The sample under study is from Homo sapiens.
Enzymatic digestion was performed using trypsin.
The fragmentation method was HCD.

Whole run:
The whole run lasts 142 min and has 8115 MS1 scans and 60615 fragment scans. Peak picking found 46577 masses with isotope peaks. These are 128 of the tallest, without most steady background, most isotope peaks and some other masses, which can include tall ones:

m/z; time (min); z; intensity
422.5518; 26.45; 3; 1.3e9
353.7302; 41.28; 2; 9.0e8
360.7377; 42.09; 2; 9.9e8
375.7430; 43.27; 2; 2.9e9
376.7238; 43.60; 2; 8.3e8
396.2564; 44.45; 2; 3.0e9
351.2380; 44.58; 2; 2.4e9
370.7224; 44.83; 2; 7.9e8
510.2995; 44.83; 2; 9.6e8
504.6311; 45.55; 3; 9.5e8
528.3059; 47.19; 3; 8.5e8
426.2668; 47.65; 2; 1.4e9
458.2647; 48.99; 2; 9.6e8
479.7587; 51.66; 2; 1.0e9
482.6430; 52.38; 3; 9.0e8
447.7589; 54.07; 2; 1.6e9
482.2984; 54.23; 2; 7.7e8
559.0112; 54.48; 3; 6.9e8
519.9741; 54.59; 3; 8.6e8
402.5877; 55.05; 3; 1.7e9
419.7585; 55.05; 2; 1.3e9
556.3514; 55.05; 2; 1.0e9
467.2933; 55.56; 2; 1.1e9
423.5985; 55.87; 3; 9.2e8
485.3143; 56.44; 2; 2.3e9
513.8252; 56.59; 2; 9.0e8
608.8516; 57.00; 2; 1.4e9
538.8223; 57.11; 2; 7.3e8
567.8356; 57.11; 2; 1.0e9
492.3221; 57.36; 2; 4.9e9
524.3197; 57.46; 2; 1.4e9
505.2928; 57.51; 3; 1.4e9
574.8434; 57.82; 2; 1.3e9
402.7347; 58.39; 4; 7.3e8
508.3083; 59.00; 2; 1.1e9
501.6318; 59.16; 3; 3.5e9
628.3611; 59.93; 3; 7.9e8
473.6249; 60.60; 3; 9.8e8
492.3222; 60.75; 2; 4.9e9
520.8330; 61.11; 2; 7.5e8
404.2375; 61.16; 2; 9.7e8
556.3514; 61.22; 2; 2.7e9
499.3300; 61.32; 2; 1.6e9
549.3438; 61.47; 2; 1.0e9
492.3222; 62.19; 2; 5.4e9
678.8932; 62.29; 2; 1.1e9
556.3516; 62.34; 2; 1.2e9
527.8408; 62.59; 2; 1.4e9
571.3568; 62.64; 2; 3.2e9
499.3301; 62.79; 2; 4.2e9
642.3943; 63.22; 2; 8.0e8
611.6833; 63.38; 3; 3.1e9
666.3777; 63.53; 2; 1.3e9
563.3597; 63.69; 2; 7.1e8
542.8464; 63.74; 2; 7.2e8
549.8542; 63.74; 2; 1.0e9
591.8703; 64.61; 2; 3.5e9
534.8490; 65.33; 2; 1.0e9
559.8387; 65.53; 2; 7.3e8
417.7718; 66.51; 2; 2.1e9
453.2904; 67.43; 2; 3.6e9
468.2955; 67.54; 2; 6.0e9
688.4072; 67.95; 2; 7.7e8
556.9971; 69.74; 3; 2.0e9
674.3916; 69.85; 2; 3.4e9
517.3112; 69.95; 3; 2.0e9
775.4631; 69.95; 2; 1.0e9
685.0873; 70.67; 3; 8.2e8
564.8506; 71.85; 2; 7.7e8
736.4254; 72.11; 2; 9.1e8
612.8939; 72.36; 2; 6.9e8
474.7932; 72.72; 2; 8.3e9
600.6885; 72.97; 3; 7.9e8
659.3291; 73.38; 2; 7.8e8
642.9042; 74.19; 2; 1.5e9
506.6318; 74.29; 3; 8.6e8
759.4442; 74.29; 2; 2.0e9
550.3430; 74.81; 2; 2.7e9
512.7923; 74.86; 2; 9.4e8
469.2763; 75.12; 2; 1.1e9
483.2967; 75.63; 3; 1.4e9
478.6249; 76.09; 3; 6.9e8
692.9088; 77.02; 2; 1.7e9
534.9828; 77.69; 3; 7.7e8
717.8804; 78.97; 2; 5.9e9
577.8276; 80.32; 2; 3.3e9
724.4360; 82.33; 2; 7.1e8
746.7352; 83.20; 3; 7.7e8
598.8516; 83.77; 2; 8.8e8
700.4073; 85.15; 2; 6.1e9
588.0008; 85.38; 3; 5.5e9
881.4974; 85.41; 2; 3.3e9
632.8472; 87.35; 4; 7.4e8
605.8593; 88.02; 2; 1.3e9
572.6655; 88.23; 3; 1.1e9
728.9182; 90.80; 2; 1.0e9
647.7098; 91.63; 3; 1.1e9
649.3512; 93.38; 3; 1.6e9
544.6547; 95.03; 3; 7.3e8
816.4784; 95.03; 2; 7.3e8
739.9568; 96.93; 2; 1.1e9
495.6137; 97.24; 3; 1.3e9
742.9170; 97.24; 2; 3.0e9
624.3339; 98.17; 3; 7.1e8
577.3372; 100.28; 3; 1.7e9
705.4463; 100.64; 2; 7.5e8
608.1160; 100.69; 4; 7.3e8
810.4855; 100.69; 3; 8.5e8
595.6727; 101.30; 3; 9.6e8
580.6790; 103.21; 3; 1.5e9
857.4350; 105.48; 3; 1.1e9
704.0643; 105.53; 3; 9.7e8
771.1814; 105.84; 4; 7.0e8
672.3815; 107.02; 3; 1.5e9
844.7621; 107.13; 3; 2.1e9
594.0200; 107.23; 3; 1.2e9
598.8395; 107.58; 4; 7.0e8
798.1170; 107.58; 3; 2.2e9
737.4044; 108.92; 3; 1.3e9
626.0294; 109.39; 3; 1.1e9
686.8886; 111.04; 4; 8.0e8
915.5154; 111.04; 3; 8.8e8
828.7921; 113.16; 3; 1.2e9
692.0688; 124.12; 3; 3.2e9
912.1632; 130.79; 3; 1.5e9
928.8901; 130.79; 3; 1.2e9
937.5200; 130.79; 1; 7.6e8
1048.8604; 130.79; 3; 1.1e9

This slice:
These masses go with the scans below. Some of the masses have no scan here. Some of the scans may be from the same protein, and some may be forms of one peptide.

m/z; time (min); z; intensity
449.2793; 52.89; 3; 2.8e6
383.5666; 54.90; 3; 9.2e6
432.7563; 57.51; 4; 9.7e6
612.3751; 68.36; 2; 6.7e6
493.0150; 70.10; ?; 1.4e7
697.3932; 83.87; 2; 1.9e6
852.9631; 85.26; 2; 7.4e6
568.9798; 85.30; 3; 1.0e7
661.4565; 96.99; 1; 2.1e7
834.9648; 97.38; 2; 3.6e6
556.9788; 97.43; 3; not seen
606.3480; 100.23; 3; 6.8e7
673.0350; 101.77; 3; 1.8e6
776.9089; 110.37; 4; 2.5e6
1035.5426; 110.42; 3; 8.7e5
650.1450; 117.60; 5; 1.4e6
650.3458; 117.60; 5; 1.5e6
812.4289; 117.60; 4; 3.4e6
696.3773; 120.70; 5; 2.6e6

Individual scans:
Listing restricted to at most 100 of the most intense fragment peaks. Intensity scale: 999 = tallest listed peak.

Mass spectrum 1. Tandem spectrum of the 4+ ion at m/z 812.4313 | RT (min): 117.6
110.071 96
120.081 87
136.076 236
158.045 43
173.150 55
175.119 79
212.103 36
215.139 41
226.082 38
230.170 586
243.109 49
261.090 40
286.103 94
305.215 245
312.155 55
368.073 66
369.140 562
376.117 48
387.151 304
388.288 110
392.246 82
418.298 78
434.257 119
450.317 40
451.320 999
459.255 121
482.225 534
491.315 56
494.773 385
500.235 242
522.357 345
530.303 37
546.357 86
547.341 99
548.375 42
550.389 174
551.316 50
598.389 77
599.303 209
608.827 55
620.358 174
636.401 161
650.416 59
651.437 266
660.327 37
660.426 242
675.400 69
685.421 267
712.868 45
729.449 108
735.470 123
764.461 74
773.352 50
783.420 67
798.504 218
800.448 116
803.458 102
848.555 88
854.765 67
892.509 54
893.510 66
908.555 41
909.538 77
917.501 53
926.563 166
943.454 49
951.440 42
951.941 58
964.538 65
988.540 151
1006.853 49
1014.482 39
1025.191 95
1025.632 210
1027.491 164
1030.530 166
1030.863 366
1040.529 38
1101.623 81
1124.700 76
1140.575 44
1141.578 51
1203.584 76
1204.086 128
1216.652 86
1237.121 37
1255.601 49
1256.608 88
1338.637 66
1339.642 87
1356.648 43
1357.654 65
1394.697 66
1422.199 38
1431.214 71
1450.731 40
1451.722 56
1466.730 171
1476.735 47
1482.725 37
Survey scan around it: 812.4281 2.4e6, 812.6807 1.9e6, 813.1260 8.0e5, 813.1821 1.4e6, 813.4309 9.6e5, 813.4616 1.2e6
Putative IDs:
1. [TMTpro]-SVEYC[Carbamidomethyl]AMRDEINELK[TMTpro]DSFK[TMTpro]: firm
Protein: Coiled-coil domain-containing protein 141 (CCDC141, Q6ZP82)
Peak labels: y1+ 451.320, y3+ 685.421, tag ion 305.215, imm. Y 136.076, b3+ 620.358, y4+ 800.448, imm. F 120.081, b1+ 392.246, y2+ 598.389, b4+ 783.420, b16+++ 854.765, y11-H2O++ 964.538, b13++ 13C 951.941, b2+ 491.315, b10++ 773.352, b5+ 943.454, b13++ 951.440, b6+ 1014.482
Likely interfering peptide: [TMTpro]-LQEQNAIDMEIIVNAK[TMTpro] (3+, m/z 813.12): y2+ 522.357, b2+ 546.357, y3+ 636.401, b3+ 675.400, y4+ 735.470, b4+ 803.458, y5+ 848.555, b5+ 917.501, b6+ 988.540, b7+ 1101.623, b8+ 1216.652, b10+ 1476.735

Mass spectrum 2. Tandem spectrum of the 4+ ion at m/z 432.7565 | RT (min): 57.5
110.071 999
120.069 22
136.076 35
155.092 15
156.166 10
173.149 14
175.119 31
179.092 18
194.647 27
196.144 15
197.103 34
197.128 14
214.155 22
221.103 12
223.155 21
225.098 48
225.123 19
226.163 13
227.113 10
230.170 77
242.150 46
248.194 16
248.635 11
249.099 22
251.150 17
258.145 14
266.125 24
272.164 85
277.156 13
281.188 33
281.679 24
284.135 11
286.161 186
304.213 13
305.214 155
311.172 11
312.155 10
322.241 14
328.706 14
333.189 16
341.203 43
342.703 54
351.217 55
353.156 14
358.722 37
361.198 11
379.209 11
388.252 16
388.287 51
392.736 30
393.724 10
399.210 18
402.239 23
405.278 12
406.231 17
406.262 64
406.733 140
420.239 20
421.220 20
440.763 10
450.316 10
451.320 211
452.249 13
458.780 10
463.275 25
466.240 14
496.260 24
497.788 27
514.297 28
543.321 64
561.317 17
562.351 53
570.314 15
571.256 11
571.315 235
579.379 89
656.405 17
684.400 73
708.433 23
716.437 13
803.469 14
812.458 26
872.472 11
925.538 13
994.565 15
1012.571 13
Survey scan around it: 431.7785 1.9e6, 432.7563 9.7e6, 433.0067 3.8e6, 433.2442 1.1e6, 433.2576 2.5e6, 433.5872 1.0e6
Putative IDs:
1. [TMTpro]-EHLQLSHQK[TMTpro]: firm
Protein: Coiled-coil domain-containing protein 141 (CCDC141, Q6ZP82)
Peak labels: imm. H 110.071, b2+ 571.315, y1+ 451.320, b2++ 286.161, tag ion 305.214, b4++ 406.733, y2+ 579.379, b3+ 684.400, a2+ 543.321, a1+ 406.262, b3++ 342.703, y2-NH3+ 562.351, internal SH 225.098, internal LQ 242.150, y3++ 358.722, internal SH-CO 197.103, y6-NH3++ 514.297, b6-H2O++ 497.788, b4+ 812.458, b5++ 463.275, y2-NH3++ 281.679, internal HQ 266.125, y4++ 402.239, internal LQ-CO 214.155, internal HL-CO 223.155, internal HL 251.150, a3+ 656.405, b6-H2O+ 994.565, y4+ 803.469, internal SHQ 353.156, internal QLSH 466.240, b6+ 1012.571, b5+ 925.538, y3+ 716.437, y1++ 226.163, b2-H2O++ 277.156, internal HLQ 379.209, y4-NH3++ 393.724, y5++ 458.780

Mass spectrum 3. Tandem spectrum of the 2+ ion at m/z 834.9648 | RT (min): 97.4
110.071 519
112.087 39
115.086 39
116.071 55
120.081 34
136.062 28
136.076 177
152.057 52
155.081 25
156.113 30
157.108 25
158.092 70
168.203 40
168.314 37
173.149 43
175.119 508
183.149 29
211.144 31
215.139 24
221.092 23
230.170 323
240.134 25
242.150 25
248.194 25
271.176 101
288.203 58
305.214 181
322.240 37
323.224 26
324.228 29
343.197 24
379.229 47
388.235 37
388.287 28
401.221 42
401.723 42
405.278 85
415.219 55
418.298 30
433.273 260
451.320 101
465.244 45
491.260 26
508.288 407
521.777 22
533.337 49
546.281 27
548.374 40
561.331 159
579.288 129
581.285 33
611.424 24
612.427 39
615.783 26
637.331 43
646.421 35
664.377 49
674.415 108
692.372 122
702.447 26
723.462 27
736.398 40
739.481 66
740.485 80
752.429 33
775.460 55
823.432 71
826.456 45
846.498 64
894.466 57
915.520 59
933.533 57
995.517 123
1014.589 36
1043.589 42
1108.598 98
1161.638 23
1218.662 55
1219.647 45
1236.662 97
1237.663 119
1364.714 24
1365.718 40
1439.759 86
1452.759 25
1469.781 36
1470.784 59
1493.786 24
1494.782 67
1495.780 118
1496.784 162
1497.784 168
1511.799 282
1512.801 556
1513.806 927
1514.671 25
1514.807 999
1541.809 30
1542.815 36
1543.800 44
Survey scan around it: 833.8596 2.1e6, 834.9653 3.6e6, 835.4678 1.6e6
Putative IDs:
1. [TMTpro]-QQLTASVEGYLR: firm
Protein: Coiled-coil domain-containing protein 141 (CCDC141, Q6ZP82)
Peak labels: y1+ 175.119, y4+ 508.288, b1+ 433.273, tag ion 305.214, imm. Y 136.076, b2+ 561.331, y9+ 995.517, y11+ 13C 1237.663, b3+ 674.415, y2-NH3+ 271.176, y10+ 1108.598, y11+ 1236.662, a1+ 405.278, y7+ 823.432, y1-NH3+ 158.092, b5+ 846.498, b6-H2O+ 915.520, y2+ 288.203, b6+ 933.533, y8+ 894.466, b9+ 1218.662, b4+ 775.460, a2+ 533.337, p-NH3++ 826.456, y5+ 637.331, y6+ 736.398, imm. R-NH3 112.087, b7-H2O+ 1014.589, a3+ 646.421, y4-NH3+ 491.260, y1-H2O+ 157.108, internal QLT 343.197, b8+ 1161.638

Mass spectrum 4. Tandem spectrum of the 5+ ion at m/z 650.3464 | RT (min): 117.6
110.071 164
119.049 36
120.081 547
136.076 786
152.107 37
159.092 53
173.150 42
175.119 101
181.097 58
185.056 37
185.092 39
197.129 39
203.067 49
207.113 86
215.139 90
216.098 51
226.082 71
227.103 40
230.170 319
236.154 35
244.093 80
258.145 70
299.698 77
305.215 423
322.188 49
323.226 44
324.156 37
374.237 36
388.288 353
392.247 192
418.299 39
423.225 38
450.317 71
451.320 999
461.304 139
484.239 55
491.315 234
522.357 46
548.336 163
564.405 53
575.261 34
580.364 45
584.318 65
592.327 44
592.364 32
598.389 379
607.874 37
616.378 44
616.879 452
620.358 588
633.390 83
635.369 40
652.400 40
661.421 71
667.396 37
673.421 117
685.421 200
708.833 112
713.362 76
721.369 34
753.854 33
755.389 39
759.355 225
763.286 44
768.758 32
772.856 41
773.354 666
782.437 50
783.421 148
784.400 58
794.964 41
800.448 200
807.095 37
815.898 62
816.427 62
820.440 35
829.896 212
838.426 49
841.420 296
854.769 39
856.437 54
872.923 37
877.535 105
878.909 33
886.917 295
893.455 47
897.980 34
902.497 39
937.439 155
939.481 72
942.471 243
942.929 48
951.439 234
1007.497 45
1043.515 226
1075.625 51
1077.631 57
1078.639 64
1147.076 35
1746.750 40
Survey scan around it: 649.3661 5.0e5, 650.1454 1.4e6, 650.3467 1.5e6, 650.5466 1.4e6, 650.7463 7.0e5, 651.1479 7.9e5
Putative IDs:
1. [TMTpro]-SVEYC[Carbamidomethyl]AMRDEINELK[TMTpro]DSFK[TMTpro] with an M+1 precursor: firm
Protein: Coiled-coil domain-containing protein 141 (CCDC141, Q6ZP82)
Peak labels: y1+ 451.320, imm. Y 136.076, b10++ 773.354, b3+ 620.358, imm. F 120.081, y5++ 616.879, tag ion 305.215, y2+ 598.389, b12++ 886.917, b2+ 491.315, b13++ 951.439, b11++ 829.896, y3+ 685.421, y4+ 800.448, b1+ 392.247, internal K[TMTpro]D 548.336, b4+ 783.421, y6++ 673.421, b9++ 708.833, internal NE 244.093, y2++ 299.698, internal NE-H2O 226.082, internal LK[TMTpro]D 661.421, b15+++ 816.427, internal NE-CO 216.098, y4-H2O+ 782.437, internal DS 203.067, b13-NH3++ 942.929, y8++ 794.964, internal K[TMTpro]DS 635.369, b16+++ 854.769, internal DS-H2O 185.056, y5-H2O++ 607.874, a3+ 592.364, y14+++ 768.758

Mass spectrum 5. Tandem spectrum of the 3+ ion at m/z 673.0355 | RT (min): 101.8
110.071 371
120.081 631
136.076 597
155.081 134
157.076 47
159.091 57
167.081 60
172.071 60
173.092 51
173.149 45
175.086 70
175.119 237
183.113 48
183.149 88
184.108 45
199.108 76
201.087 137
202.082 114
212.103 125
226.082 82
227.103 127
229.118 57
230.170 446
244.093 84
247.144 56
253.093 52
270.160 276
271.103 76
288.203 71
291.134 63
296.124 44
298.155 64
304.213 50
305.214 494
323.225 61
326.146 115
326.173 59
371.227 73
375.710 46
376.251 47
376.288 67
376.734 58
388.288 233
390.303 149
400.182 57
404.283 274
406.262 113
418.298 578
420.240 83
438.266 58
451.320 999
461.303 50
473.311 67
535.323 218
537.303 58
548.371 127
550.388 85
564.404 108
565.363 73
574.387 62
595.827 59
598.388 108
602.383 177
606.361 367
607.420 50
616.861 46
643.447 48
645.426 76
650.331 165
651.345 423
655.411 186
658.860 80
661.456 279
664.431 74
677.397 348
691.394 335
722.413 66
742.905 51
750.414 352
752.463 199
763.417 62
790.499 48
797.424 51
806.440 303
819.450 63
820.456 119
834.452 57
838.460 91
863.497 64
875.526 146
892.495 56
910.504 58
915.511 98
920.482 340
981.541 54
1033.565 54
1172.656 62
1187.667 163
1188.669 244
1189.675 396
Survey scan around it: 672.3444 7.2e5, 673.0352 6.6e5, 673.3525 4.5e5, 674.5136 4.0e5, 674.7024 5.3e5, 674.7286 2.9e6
Putative IDs:
1. [TMTpro]-TMNVLAESDPGFK[TMTpro]: firm
Protein: Protein NOXP20 (FAM114A1, Q8IWE2)
Peak labels: y1+ 451.320, imm. F 120.081, tag ion 305.214, b3+ 651.345, b4+ 750.414, y4+ 752.463, y3+ 655.411, b1+ 406.262, y2+ 598.388, b5+ 863.497, y4++ 376.734, b2+ 537.303

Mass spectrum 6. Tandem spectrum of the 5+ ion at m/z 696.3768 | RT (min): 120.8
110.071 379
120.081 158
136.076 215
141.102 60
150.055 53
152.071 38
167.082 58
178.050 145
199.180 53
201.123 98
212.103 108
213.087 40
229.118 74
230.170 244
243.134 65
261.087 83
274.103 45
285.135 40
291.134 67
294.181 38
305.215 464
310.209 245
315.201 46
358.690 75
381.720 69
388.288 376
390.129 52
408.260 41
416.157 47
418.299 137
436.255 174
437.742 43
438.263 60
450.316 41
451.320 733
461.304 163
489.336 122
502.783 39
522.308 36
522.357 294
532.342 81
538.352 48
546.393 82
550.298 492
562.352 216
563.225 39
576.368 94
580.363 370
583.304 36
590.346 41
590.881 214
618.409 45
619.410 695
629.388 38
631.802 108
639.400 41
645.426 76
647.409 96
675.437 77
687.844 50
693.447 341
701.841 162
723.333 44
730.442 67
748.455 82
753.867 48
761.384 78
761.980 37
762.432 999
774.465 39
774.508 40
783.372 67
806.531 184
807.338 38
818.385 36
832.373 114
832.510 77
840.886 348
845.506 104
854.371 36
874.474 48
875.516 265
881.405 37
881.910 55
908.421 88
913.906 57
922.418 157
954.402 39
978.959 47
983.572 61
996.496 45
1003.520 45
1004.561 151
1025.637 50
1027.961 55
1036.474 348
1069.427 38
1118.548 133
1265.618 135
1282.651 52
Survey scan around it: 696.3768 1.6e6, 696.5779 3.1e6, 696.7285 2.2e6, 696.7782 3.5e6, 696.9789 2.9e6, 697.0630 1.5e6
Putative IDs:
1. [TMTpro]-MNPNLEDFHYDYIDLLK[TMTpro]EPAK[TMTpro]: firm
Protein: Coiled-coil domain-containing protein 141 (CCDC141, Q6ZP82)
Peak labels: y1+ 451.320, y3+ 619.410, b2+ 550.298, tag ion 305.215, imm. H 110.071, b14++ 1036.474, b11++ 840.886, y2+ 522.357, y3++ 310.209, internal K[TMTpro]E 562.352, imm. Y 136.076, y5++ 590.881, b1+ 436.255, b9++ 701.841, imm. F 120.081, b12++ 922.418, b8+ 1265.618, b7+ 1118.548, b11-NH3++ 832.373, internal NP 212.103, internal ID-CO 201.123, y4+ 748.455, internal LK[TMTpro] 546.393, internal LK[TMTpro]E 675.437, internal ID 229.118, b10++ 783.372, y4-H2O+ 730.442, internal LE 243.134, b12-NH3++ 913.906, b14-NH3++ 1027.961, b5+ 874.474, internal HYD 416.157, b13++ 978.959, b6+ 1003.520, a1+ 408.260, internal FH 285.135, internal DLLK[TMTpro] 774.508, internal DFHY 563.225, a2+ 522.308

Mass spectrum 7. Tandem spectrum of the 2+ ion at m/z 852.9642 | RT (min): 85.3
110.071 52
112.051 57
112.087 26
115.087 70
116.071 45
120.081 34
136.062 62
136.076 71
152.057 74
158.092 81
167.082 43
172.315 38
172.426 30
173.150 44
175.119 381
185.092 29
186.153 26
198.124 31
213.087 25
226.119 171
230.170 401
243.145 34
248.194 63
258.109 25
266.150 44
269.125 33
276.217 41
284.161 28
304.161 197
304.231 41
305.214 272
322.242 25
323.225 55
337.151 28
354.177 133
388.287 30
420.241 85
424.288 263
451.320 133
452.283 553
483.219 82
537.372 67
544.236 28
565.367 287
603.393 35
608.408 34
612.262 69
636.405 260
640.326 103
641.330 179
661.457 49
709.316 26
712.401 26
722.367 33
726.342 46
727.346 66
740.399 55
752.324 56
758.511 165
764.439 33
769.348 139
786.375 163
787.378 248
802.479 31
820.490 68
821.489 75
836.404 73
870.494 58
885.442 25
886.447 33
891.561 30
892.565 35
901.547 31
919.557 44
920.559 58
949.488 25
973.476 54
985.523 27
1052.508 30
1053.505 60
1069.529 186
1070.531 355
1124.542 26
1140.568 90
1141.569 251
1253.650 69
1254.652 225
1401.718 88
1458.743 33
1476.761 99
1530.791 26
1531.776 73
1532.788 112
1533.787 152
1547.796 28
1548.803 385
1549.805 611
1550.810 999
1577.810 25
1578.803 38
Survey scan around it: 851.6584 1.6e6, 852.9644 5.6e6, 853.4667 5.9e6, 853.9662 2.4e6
Putative IDs:
1. [TMTpro]-FIAPSVPQQEER: firm
Protein: Coiled-coil domain-containing protein 141 (CCDC141, Q6ZP82)
Peak labels: b1+ 452.283, y1+ 175.119, b2+ 565.367, tag ion 305.214, a1+ 424.288, b3+ 636.405, y2+ 304.161, y9+ 1069.529, y6+ 786.375, y6-NH3+ 769.348, internal PQQ 354.177, y10+ 1140.568, internal PQQE 483.219, y1-NH3+ 158.092, internal PQQEE 612.262, y11+ 1253.650, b5+ 820.490, a2+ 537.372, internal PSV-H2O 266.150, b6+ 919.557, imm. F 120.081, a3+ 608.408, b5-H2O+ 802.479, b6-H2O+ 901.547, y9-NH3+ 1052.508, a6+ 891.561, internal PSV 284.161, y4-NH3+ 544.236, imm. R-NH3 112.087, y7+ 885.442

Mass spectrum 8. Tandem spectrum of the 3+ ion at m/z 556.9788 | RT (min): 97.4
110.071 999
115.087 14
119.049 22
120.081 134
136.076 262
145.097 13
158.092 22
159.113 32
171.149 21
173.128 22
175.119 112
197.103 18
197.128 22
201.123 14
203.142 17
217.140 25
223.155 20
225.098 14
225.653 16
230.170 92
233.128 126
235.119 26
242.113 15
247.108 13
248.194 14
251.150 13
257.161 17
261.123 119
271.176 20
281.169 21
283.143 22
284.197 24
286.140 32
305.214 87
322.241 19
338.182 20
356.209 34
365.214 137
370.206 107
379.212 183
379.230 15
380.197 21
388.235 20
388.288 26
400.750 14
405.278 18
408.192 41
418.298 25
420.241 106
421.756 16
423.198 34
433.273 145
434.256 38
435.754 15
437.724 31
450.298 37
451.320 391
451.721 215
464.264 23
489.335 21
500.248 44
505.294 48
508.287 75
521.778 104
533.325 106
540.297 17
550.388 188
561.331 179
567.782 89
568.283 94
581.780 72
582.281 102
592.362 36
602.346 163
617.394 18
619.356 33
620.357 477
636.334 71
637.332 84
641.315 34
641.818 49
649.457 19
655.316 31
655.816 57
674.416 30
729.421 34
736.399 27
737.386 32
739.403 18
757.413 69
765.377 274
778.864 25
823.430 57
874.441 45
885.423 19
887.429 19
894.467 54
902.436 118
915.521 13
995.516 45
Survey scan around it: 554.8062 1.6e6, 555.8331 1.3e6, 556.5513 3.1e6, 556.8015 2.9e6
Same neutral mass as scan 3, in a different charge state and at about the same time. The peaks in common include scan 3's b3+, y1+, y4+, y5+, y6+, y7+, y8+ and y9+.
Putative IDs:
1. [TMTpro]-QQLTASVEGYLR: firm
Protein: Coiled-coil domain-containing protein 141 (CCDC141, Q6ZP82)
Peak labels: imm. Y 136.076, b2+ 561.331, b1+ 433.273, y1+ 175.119, y10+++ 370.206, tag ion 305.214, y5+ 637.332, y4+ 508.287, y7+ 823.430, y8+ 894.467, y9+ 995.516, b3+ 674.416, y6+ 736.399, y1-NH3+ 158.092, y2-NH3+ 271.176, a1+ 405.278, b6-H2O+ 915.521
Likely interfering peptide: [TMTpro]-EAMEHPYFYTVVK[TMTpro] (4+, m/z 556.30): y1+ 451.320, b2+ 505.294, y2+ 550.388, b3+ 636.334, y3+ 649.457, b4+ 765.377, b5+ 902.436

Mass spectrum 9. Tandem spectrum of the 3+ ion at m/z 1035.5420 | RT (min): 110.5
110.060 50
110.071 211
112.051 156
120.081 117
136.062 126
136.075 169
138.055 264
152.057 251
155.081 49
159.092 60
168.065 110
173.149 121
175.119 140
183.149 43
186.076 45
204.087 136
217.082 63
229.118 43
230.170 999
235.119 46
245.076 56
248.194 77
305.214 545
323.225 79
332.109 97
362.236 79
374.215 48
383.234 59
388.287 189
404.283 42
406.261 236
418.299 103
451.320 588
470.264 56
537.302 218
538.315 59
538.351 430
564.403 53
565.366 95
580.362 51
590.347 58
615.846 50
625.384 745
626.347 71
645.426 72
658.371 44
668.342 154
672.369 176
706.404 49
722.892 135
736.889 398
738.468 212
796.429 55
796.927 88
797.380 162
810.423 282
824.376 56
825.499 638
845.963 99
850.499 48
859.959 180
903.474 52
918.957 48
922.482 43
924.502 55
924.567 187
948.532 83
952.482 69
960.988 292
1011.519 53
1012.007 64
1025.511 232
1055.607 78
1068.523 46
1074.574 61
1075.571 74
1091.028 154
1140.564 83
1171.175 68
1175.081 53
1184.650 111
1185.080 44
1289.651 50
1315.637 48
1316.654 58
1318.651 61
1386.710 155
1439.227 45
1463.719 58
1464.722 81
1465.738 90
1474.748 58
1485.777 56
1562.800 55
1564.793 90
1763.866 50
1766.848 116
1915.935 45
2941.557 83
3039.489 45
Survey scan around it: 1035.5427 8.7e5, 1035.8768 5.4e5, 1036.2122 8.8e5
Putative IDs:
1. [TMTpro]-TMMEK[TMTpro]NEFVSDEMVSLSSK[TMTpro]: firm
Protein: Coiled-coil domain-containing protein 141 (CCDC141, Q6ZP82)
Peak labels: y3+ 625.384, y5+ 825.499, y1+ 451.320, tag ion 305.214, y2+ 538.351, b7++ 736.889, b11++ 960.988, b8++ 810.423, b1+ 406.261, b12++ 1025.511, b2+ 537.302, y4+ 738.468, y6+ 924.567, b9++ 859.959, b6++ 672.369, b4+ 797.380, y10+ 1386.710, b3+ 668.342, b13++ 1091.028, imm. F 120.081, y8+ 1184.650, internal SDE 332.109, b14++ 1140.564, y7+ 1055.607, b11-NH3++ 952.482, internal DE-CO 217.082, b18-H2O++ 1318.651, internal DE 245.076, y11+ 1485.777, b15-H2O++ 1175.081, b10++ 903.474

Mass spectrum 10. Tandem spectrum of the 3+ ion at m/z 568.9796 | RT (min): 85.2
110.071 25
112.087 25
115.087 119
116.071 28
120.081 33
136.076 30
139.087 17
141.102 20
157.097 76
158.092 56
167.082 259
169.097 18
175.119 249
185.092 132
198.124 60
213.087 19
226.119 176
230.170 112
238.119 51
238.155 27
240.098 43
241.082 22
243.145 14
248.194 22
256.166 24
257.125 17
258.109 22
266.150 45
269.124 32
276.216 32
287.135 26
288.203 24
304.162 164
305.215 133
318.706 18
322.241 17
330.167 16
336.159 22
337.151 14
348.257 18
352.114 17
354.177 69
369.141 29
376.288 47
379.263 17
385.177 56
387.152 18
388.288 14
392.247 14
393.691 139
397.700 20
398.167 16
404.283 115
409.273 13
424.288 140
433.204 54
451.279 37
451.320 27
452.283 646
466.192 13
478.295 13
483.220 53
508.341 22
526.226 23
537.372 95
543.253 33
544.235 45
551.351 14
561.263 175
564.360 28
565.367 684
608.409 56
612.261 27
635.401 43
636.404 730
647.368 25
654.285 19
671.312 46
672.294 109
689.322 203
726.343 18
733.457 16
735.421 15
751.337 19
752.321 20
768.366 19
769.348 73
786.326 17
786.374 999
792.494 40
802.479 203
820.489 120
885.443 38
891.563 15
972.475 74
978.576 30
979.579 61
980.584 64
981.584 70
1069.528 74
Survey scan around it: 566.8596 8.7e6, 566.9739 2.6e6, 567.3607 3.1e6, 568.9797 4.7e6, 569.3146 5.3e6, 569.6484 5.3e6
Same neutral mass as scan 7, in a different charge state and at about the same time. Recurring here: that scan's b2+, b3+, b5+, y1+, y2+, y6+, y7+ and y9+.
Putative IDs:
1. [TMTpro]-FIAPSVPQQEER: firm
Protein: Coiled-coil domain-containing protein 141 (CCDC141, Q6ZP82)
Peak labels: y6+ 786.374, b3+ 636.404, b2+ 565.367, b1+ 452.283, internal PS-H2O 167.082, y1+ 175.119, b5-H2O+ 802.479, y5+ 689.322, internal PQ 226.119, y4+ 561.263, y2+ 304.162, a1+ 424.288, y6++ 393.691, tag ion 305.215, internal PS 185.092, b5+ 820.489, y5-NH3+ 672.294, a2+ 537.372, internal PS-CO 157.097, y9+ 1069.528, y8+ 972.475, y6-NH3+ 769.348, internal PQQ 354.177, internal PQ-CO 198.124, a3+ 608.409, y1-NH3+ 158.092, y6-NH3++ 385.177, y3+ 433.204, internal PQQE 483.220, y5-H2O+ 671.312, y4-NH3+ 544.235, internal QE-H2O 240.098, a5+ 792.494, y7+ 885.443, imm. F 120.081, y4-H2O+ 543.253, internal QEE-H2O 369.141, internal PQQEE 612.261, y2-NH3+ 287.135, imm. R-NH3 112.087, internal QE 258.109, y5-H2O++ 336.159, internal AP-CO 141.102, y6-H2O+ 768.366, internal AP 169.097, internal QEE 387.152, internal QQ 257.125, b4+ 733.457

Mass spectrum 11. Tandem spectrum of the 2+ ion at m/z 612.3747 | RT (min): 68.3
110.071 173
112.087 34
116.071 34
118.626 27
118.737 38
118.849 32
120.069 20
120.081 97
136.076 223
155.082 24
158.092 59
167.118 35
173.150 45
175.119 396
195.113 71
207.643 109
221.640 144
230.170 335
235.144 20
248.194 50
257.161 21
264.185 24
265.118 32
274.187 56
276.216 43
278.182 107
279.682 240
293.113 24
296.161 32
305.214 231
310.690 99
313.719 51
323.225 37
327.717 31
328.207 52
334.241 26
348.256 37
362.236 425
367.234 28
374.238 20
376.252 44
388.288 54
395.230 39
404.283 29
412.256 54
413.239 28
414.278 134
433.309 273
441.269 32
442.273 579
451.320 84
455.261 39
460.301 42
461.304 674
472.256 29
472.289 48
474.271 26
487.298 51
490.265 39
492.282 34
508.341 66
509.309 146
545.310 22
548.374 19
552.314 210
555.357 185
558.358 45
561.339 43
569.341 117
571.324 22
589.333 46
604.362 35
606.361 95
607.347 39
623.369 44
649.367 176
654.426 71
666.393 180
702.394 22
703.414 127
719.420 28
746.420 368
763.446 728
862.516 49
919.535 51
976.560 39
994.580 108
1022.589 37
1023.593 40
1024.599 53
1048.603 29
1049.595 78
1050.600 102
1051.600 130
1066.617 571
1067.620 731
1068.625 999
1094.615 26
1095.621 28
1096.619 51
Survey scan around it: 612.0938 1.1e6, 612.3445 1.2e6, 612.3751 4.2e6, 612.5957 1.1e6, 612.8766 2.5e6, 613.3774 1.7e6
Putative IDs:
1. [TMTpro]-GVPPPPTVR: firm
Protein: KH domain-containing, RNA-binding, signal transduction-associated protein 1 (KHDRBS1, Q07666)
Peak labels: y7+ 763.446, b2+ 461.304, b1+ 362.236, y1+ 175.119, y7-NH3+ 746.420, a2+ 433.309, tag ion 305.214, y5-NH3+ 552.314, y6+ 666.393, y6-NH3+ 649.367, y5+ 569.341, y1-NH3+ 158.092, y2+ 274.187, y8+ 862.516, y4+ 472.289, internal PPPPTV 589.333, b3+ 558.358, internal PPPPT 490.265, internal PPTV 395.230, y4-NH3+ 455.261, internal PPPTV 492.282, imm. R-NH3 112.087, internal PPT 296.161, a1+ 334.241, y2-NH3+ 257.161

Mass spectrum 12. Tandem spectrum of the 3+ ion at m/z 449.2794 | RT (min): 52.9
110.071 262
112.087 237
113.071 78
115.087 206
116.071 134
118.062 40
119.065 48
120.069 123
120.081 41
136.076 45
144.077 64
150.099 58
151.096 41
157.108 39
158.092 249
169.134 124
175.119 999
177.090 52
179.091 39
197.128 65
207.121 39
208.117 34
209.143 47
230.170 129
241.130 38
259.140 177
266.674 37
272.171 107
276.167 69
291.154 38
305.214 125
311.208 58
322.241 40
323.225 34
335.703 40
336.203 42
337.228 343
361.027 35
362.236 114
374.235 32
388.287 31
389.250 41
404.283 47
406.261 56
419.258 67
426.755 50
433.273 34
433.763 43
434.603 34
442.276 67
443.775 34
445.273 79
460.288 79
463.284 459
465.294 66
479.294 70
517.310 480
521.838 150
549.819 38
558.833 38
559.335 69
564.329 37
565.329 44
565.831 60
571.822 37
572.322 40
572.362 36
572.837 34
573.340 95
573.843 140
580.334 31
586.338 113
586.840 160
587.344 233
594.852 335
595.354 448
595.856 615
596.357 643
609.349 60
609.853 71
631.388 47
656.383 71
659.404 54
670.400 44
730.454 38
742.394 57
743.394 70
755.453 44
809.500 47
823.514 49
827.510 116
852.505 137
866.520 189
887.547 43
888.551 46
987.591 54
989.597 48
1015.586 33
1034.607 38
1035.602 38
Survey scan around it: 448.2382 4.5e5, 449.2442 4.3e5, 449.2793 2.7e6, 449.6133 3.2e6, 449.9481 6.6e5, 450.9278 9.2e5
Putative IDs:
1. [TMTpro]-GTPVR[Methyl]GAITR: good
Protein: KH domain-containing, RNA-binding, signal transduction-associated protein 1 (KHDRBS1, Q07666)
Peak labels: y1+ 175.119, y5+ 517.310, b2+ 463.284, y1-NH3+ 158.092, imm. R-NH3 112.087, y8-NH3+ 866.520, y2-NH3+ 259.140, tag ion 305.214, b1+ 362.236, y4+ 460.288, b2-H2O+ 445.273, b7++ 479.294, y2+ 276.167, y8++ 442.276, b5-H2O++ 406.261, b4+ 659.404, y6-NH3+ 670.400, y8-NH3++ 433.763, y3+ 389.250, y6-NH3++ 335.703, y1-H2O+ 157.108, y8-H2O++ 433.273, b6++ 443.775

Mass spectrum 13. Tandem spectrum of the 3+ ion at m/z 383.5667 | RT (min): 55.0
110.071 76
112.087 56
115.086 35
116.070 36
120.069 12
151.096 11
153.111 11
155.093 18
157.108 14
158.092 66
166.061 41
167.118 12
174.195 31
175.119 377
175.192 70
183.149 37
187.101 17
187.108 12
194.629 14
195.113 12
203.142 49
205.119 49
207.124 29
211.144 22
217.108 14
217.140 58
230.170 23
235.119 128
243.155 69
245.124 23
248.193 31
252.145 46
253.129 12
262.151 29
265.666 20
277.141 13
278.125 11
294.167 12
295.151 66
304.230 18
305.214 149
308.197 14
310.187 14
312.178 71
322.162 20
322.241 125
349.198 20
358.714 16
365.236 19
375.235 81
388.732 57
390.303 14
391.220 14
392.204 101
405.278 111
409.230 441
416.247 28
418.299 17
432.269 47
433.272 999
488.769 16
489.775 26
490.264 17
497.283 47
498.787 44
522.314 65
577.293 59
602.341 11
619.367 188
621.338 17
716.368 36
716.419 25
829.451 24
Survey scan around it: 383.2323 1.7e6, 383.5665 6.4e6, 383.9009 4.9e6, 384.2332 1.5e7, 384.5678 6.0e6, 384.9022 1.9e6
Putative IDs:
1. [TMTpro]-QPPLPHR: firm
Protein: KH domain-containing, RNA-binding, signal transduction-associated protein 1 (KHDRBS1, Q07666)
Peak labels: b1+ 433.272, y3+ 409.230, y1+ 175.119, y5+ 619.367, tag ion 305.214, internal PH 235.119, a1+ 405.278, y3-NH3+ 392.204, imm. H 110.071, y2+ 312.178, y1-NH3+ 158.092, y2-NH3+ 295.151, y4+ 522.314, imm. R-NH3 112.087, y3++ 205.119, internal PL-CO 183.149, internal PH-CO 207.124, y6+ 716.419, internal PL 211.144, y6++ 358.714, internal PPL 308.197, y3-H2O+ 391.220, y1-H2O+ 157.108, y5++ 310.187, y2-H2O+ 294.167, internal PP 195.113, internal PP-CO 167.118, y5-NH3+ 602.341

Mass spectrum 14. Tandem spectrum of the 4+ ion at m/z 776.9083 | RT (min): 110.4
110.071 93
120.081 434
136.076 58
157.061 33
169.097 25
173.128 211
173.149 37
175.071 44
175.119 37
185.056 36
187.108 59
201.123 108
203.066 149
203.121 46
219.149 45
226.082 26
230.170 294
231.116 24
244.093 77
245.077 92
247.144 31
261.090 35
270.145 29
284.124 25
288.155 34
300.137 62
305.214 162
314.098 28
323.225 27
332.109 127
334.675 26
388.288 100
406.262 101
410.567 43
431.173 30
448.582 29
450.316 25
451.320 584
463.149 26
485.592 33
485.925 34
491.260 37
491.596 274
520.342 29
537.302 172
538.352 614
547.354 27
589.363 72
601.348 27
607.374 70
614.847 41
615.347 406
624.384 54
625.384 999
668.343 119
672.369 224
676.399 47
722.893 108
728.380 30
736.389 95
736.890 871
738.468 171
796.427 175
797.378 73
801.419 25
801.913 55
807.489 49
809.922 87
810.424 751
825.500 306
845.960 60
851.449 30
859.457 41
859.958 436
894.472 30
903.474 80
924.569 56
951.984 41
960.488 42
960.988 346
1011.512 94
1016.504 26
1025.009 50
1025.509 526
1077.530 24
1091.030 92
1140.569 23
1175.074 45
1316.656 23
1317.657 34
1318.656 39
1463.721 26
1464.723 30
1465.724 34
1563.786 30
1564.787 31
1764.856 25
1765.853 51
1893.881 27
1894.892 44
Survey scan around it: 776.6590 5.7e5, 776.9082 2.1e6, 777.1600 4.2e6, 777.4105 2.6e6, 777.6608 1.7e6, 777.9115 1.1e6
The same neutral mass as scan 9, in a different charge state and at about the same time. Recurring here: scan 9's b13++, b14++, y1+, y2+, y3+, y4+, y5+ and y6+.
Putative IDs:
1. [TMTpro]-TMMEK[TMTpro]NEFVSDEMVSLSSK[TMTpro]: firm
Protein: Coiled-coil domain-containing protein 141 (CCDC141, Q6ZP82)
Peak labels: y3+ 625.384, b7++ 736.890, b8++ 810.424, y2+ 538.352, y1+ 451.320, b12++ 1025.509, b9++ 859.958, imm. F 120.081, b5++ 615.347, b11++ 960.988, y5+ 825.500, b6++ 672.369, internal SL-CO 173.128, b2+ 537.302, y4+ 738.468, tag ion 305.214, internal SD 203.066, internal SDE 332.109, b3+ 668.343, internal SL 201.123, b1+ 406.262, internal DE 245.077, b13++ 1091.030, b10++ 903.474, internal NE 244.093, b4+ 797.378, y3-H2O+ 607.374, internal VS 187.108, y6+ 924.569, b8-NH3++ 801.913, y5-H2O+ 807.489, internal EK[TMTpro]N 676.399, internal MV-CO 203.121, internal FV-CO 219.149, b15-H2O++ 1175.074, internal SS 175.071, b11-H2O++ 951.984, b18-H2O++ 1318.656, internal SD-H2O 185.056, internal ME 261.090, internal SLS 288.155, internal SS-H2O 157.061, internal FV 247.144, b9-NH3++ 851.449, b7-NH3++ 728.380, internal VSDE 431.173, b10-H2O++ 894.472, y2-H2O+ 520.342, internal SLS-H2O 270.145, internal SDE-H2O 314.098, internal K[TMTpro]N 547.354, internal NE-H2O 226.082, b12-H2O++ 1016.504, internal SDEM 463.149, internal VS-H2O 169.097, b8-H2O++ 801.419, internal MV 231.116, b14++ 1140.569

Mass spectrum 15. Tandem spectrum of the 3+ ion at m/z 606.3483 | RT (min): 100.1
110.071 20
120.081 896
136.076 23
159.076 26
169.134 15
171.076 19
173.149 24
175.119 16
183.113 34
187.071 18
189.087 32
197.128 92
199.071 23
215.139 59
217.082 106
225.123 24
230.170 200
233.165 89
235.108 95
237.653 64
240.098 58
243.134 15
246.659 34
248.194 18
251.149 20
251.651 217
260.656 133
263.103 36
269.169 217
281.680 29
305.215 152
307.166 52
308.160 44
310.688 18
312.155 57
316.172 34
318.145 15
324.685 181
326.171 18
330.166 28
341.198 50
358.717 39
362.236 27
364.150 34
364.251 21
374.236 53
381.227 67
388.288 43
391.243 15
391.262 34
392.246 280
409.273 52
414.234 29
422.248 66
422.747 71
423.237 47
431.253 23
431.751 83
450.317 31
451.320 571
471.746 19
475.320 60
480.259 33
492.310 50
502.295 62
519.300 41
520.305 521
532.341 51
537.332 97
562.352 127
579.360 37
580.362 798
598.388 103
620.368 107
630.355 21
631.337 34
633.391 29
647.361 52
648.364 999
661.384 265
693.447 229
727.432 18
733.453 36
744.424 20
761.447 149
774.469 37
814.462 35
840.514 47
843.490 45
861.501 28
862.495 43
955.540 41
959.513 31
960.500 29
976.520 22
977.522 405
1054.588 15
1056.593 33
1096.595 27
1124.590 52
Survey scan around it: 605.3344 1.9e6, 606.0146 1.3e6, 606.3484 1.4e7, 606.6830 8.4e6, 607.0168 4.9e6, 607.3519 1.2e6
Putative IDs:
1. [TMTpro]-SQQLTDFIEK[TMTpro]: firm
Protein: Coiled-coil domain-containing protein 141 (CCDC141, Q6ZP82)
Peak labels: b3+ 648.364, imm. F 120.081, y2+ 580.362, y1+ 451.320, b2+ 520.305, b6+ 977.522, b1+ 392.246, y3+ 693.447, tag ion 305.215, b4+ 761.447, y2-H2O+ 562.352, a3+ 620.368, internal TD 217.082, internal DF-CO 235.108, internal LT-H2O 197.128, b2-H2O+ 502.295, internal LT 215.139, internal LTD-H2O 312.155, b7+ 1124.590, a2+ 492.310, y4+ 840.514, b5+ 862.495, y5+ 955.540, internal DF 263.103, a4+ 733.453, b3-NH3+ 631.337, internal TDF 364.150, y6+ 1056.593, internal TD-CO 189.087, b6-H2O+ 959.513, y2-H2O++ 281.680, b6-NH3+ 960.500, internal LTD 330.166, a7+ 1096.595, internal IE-H2O 225.123, internal TD-H2O 199.071, a1+ 364.251, b3-H2O+ 630.355, b4-NH3+ 744.424, internal IE 243.134

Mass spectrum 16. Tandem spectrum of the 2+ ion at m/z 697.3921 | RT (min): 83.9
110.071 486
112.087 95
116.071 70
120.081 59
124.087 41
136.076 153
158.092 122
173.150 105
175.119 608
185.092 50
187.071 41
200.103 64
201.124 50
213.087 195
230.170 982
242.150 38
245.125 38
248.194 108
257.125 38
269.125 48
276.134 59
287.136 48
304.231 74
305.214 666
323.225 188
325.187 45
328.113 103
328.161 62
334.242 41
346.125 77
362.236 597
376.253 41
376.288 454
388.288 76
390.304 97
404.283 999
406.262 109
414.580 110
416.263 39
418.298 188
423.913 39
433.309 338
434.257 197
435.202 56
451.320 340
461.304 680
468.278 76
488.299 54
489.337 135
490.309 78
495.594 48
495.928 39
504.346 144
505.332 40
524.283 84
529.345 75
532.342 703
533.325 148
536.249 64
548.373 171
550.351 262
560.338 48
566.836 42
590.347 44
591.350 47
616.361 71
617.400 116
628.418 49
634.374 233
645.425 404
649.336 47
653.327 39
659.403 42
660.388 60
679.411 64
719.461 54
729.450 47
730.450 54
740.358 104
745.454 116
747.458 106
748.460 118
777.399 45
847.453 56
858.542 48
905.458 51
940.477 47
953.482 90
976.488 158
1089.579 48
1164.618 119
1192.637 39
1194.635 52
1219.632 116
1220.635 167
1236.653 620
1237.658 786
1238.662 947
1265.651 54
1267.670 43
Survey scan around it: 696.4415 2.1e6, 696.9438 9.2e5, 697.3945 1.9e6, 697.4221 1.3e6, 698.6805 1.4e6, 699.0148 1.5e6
Putative IDs:
1. [TMTpro]-LAQQLTMER: good
Protein: Protein NOXP20 (FAM114A1, Q8IWE2)
Peak labels: tag ion 305.214, y1+ 175.119, b1+ 418.298, y8+ 976.488, b2+ 489.337, y1-NH3+ 158.092, b4+ 745.454, b3+ 617.400, a1+ 390.304, imm. R-NH3 112.087, y4+ 536.249, y3+ 435.202, y7+ 905.458, b5+ 858.542, y2-NH3+ 287.136, y5+ 649.336, y6+ 777.399

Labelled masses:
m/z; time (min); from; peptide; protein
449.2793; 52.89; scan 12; [TMTpro]-GTPVR[Methyl]GAITR; KHDRBS1
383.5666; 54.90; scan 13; [TMTpro]-QPPLPHR; KHDRBS1
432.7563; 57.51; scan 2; [TMTpro]-EHLQLSHQK[TMTpro]; CCDC141
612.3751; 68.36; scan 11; [TMTpro]-GVPPPPTVR; KHDRBS1
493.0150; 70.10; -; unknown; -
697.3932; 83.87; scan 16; [TMTpro]-LAQQLTMER; FAM114A1
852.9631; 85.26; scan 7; [TMTpro]-FIAPSVPQQEER; CCDC141
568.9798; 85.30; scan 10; [TMTpro]-FIAPSVPQQEER; CCDC141
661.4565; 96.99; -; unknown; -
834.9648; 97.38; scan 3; [TMTpro]-QQLTASVEGYLR; CCDC141
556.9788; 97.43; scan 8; [TMTpro]-QQLTASVEGYLR; CCDC141
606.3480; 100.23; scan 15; [TMTpro]-SQQLTDFIEK[TMTpro]; CCDC141
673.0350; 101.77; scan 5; [TMTpro]-TMNVLAESDPGFK[TMTpro]; FAM114A1
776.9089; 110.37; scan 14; [TMTpro]-TMMEK[TMTpro]NEFVSDEMVSLSSK[TMTpro]; CCDC141
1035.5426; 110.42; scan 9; [TMTpro]-TMMEK[TMTpro]NEFVSDEMVSLSSK[TMTpro]; CCDC141
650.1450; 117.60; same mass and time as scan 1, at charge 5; [TMTpro]-SVEYC[Carbamidomethyl]AMRDEINELK[TMTpro]DSFK[TMTpro]; CCDC141
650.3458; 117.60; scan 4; [TMTpro]-SVEYC[Carbamidomethyl]AMRDEINELK[TMTpro]DSFK[TMTpro] with an M+1 precursor; CCDC141
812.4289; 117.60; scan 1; [TMTpro]-SVEYC[Carbamidomethyl]AMRDEINELK[TMTpro]DSFK[TMTpro]; CCDC141
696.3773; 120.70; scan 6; [TMTpro]-MNPNLEDFHYDYIDLLK[TMTpro]EPAK[TMTpro]; CCDC141

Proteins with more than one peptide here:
- Scans 1, 2, 3, 4, 6, 7, 8, 9, 10, 14 and 15: 7 peptides of Coiled-coil domain-containing protein 141 (CCDC141, Q6ZP82). These scans cover residues 188-197, 325-333, 457-468, 521-539, 896-914, 1058-1069 and 1126-1146 of its 1530 residues.
- Scans 5 and 16: 2 peptides of Protein NOXP20 (FAM114A1, Q8IWE2). These scans cover residues 238-250 and 277-285 of its 563 residues.
- Scans 11, 12 and 13: 3 peptides of KH domain-containing, RNA-binding, signal transduction-associated protein 1 (KHDRBS1, Q07666). These scans cover residues 37-43, 316-325 and 332-340 of its 443 residues.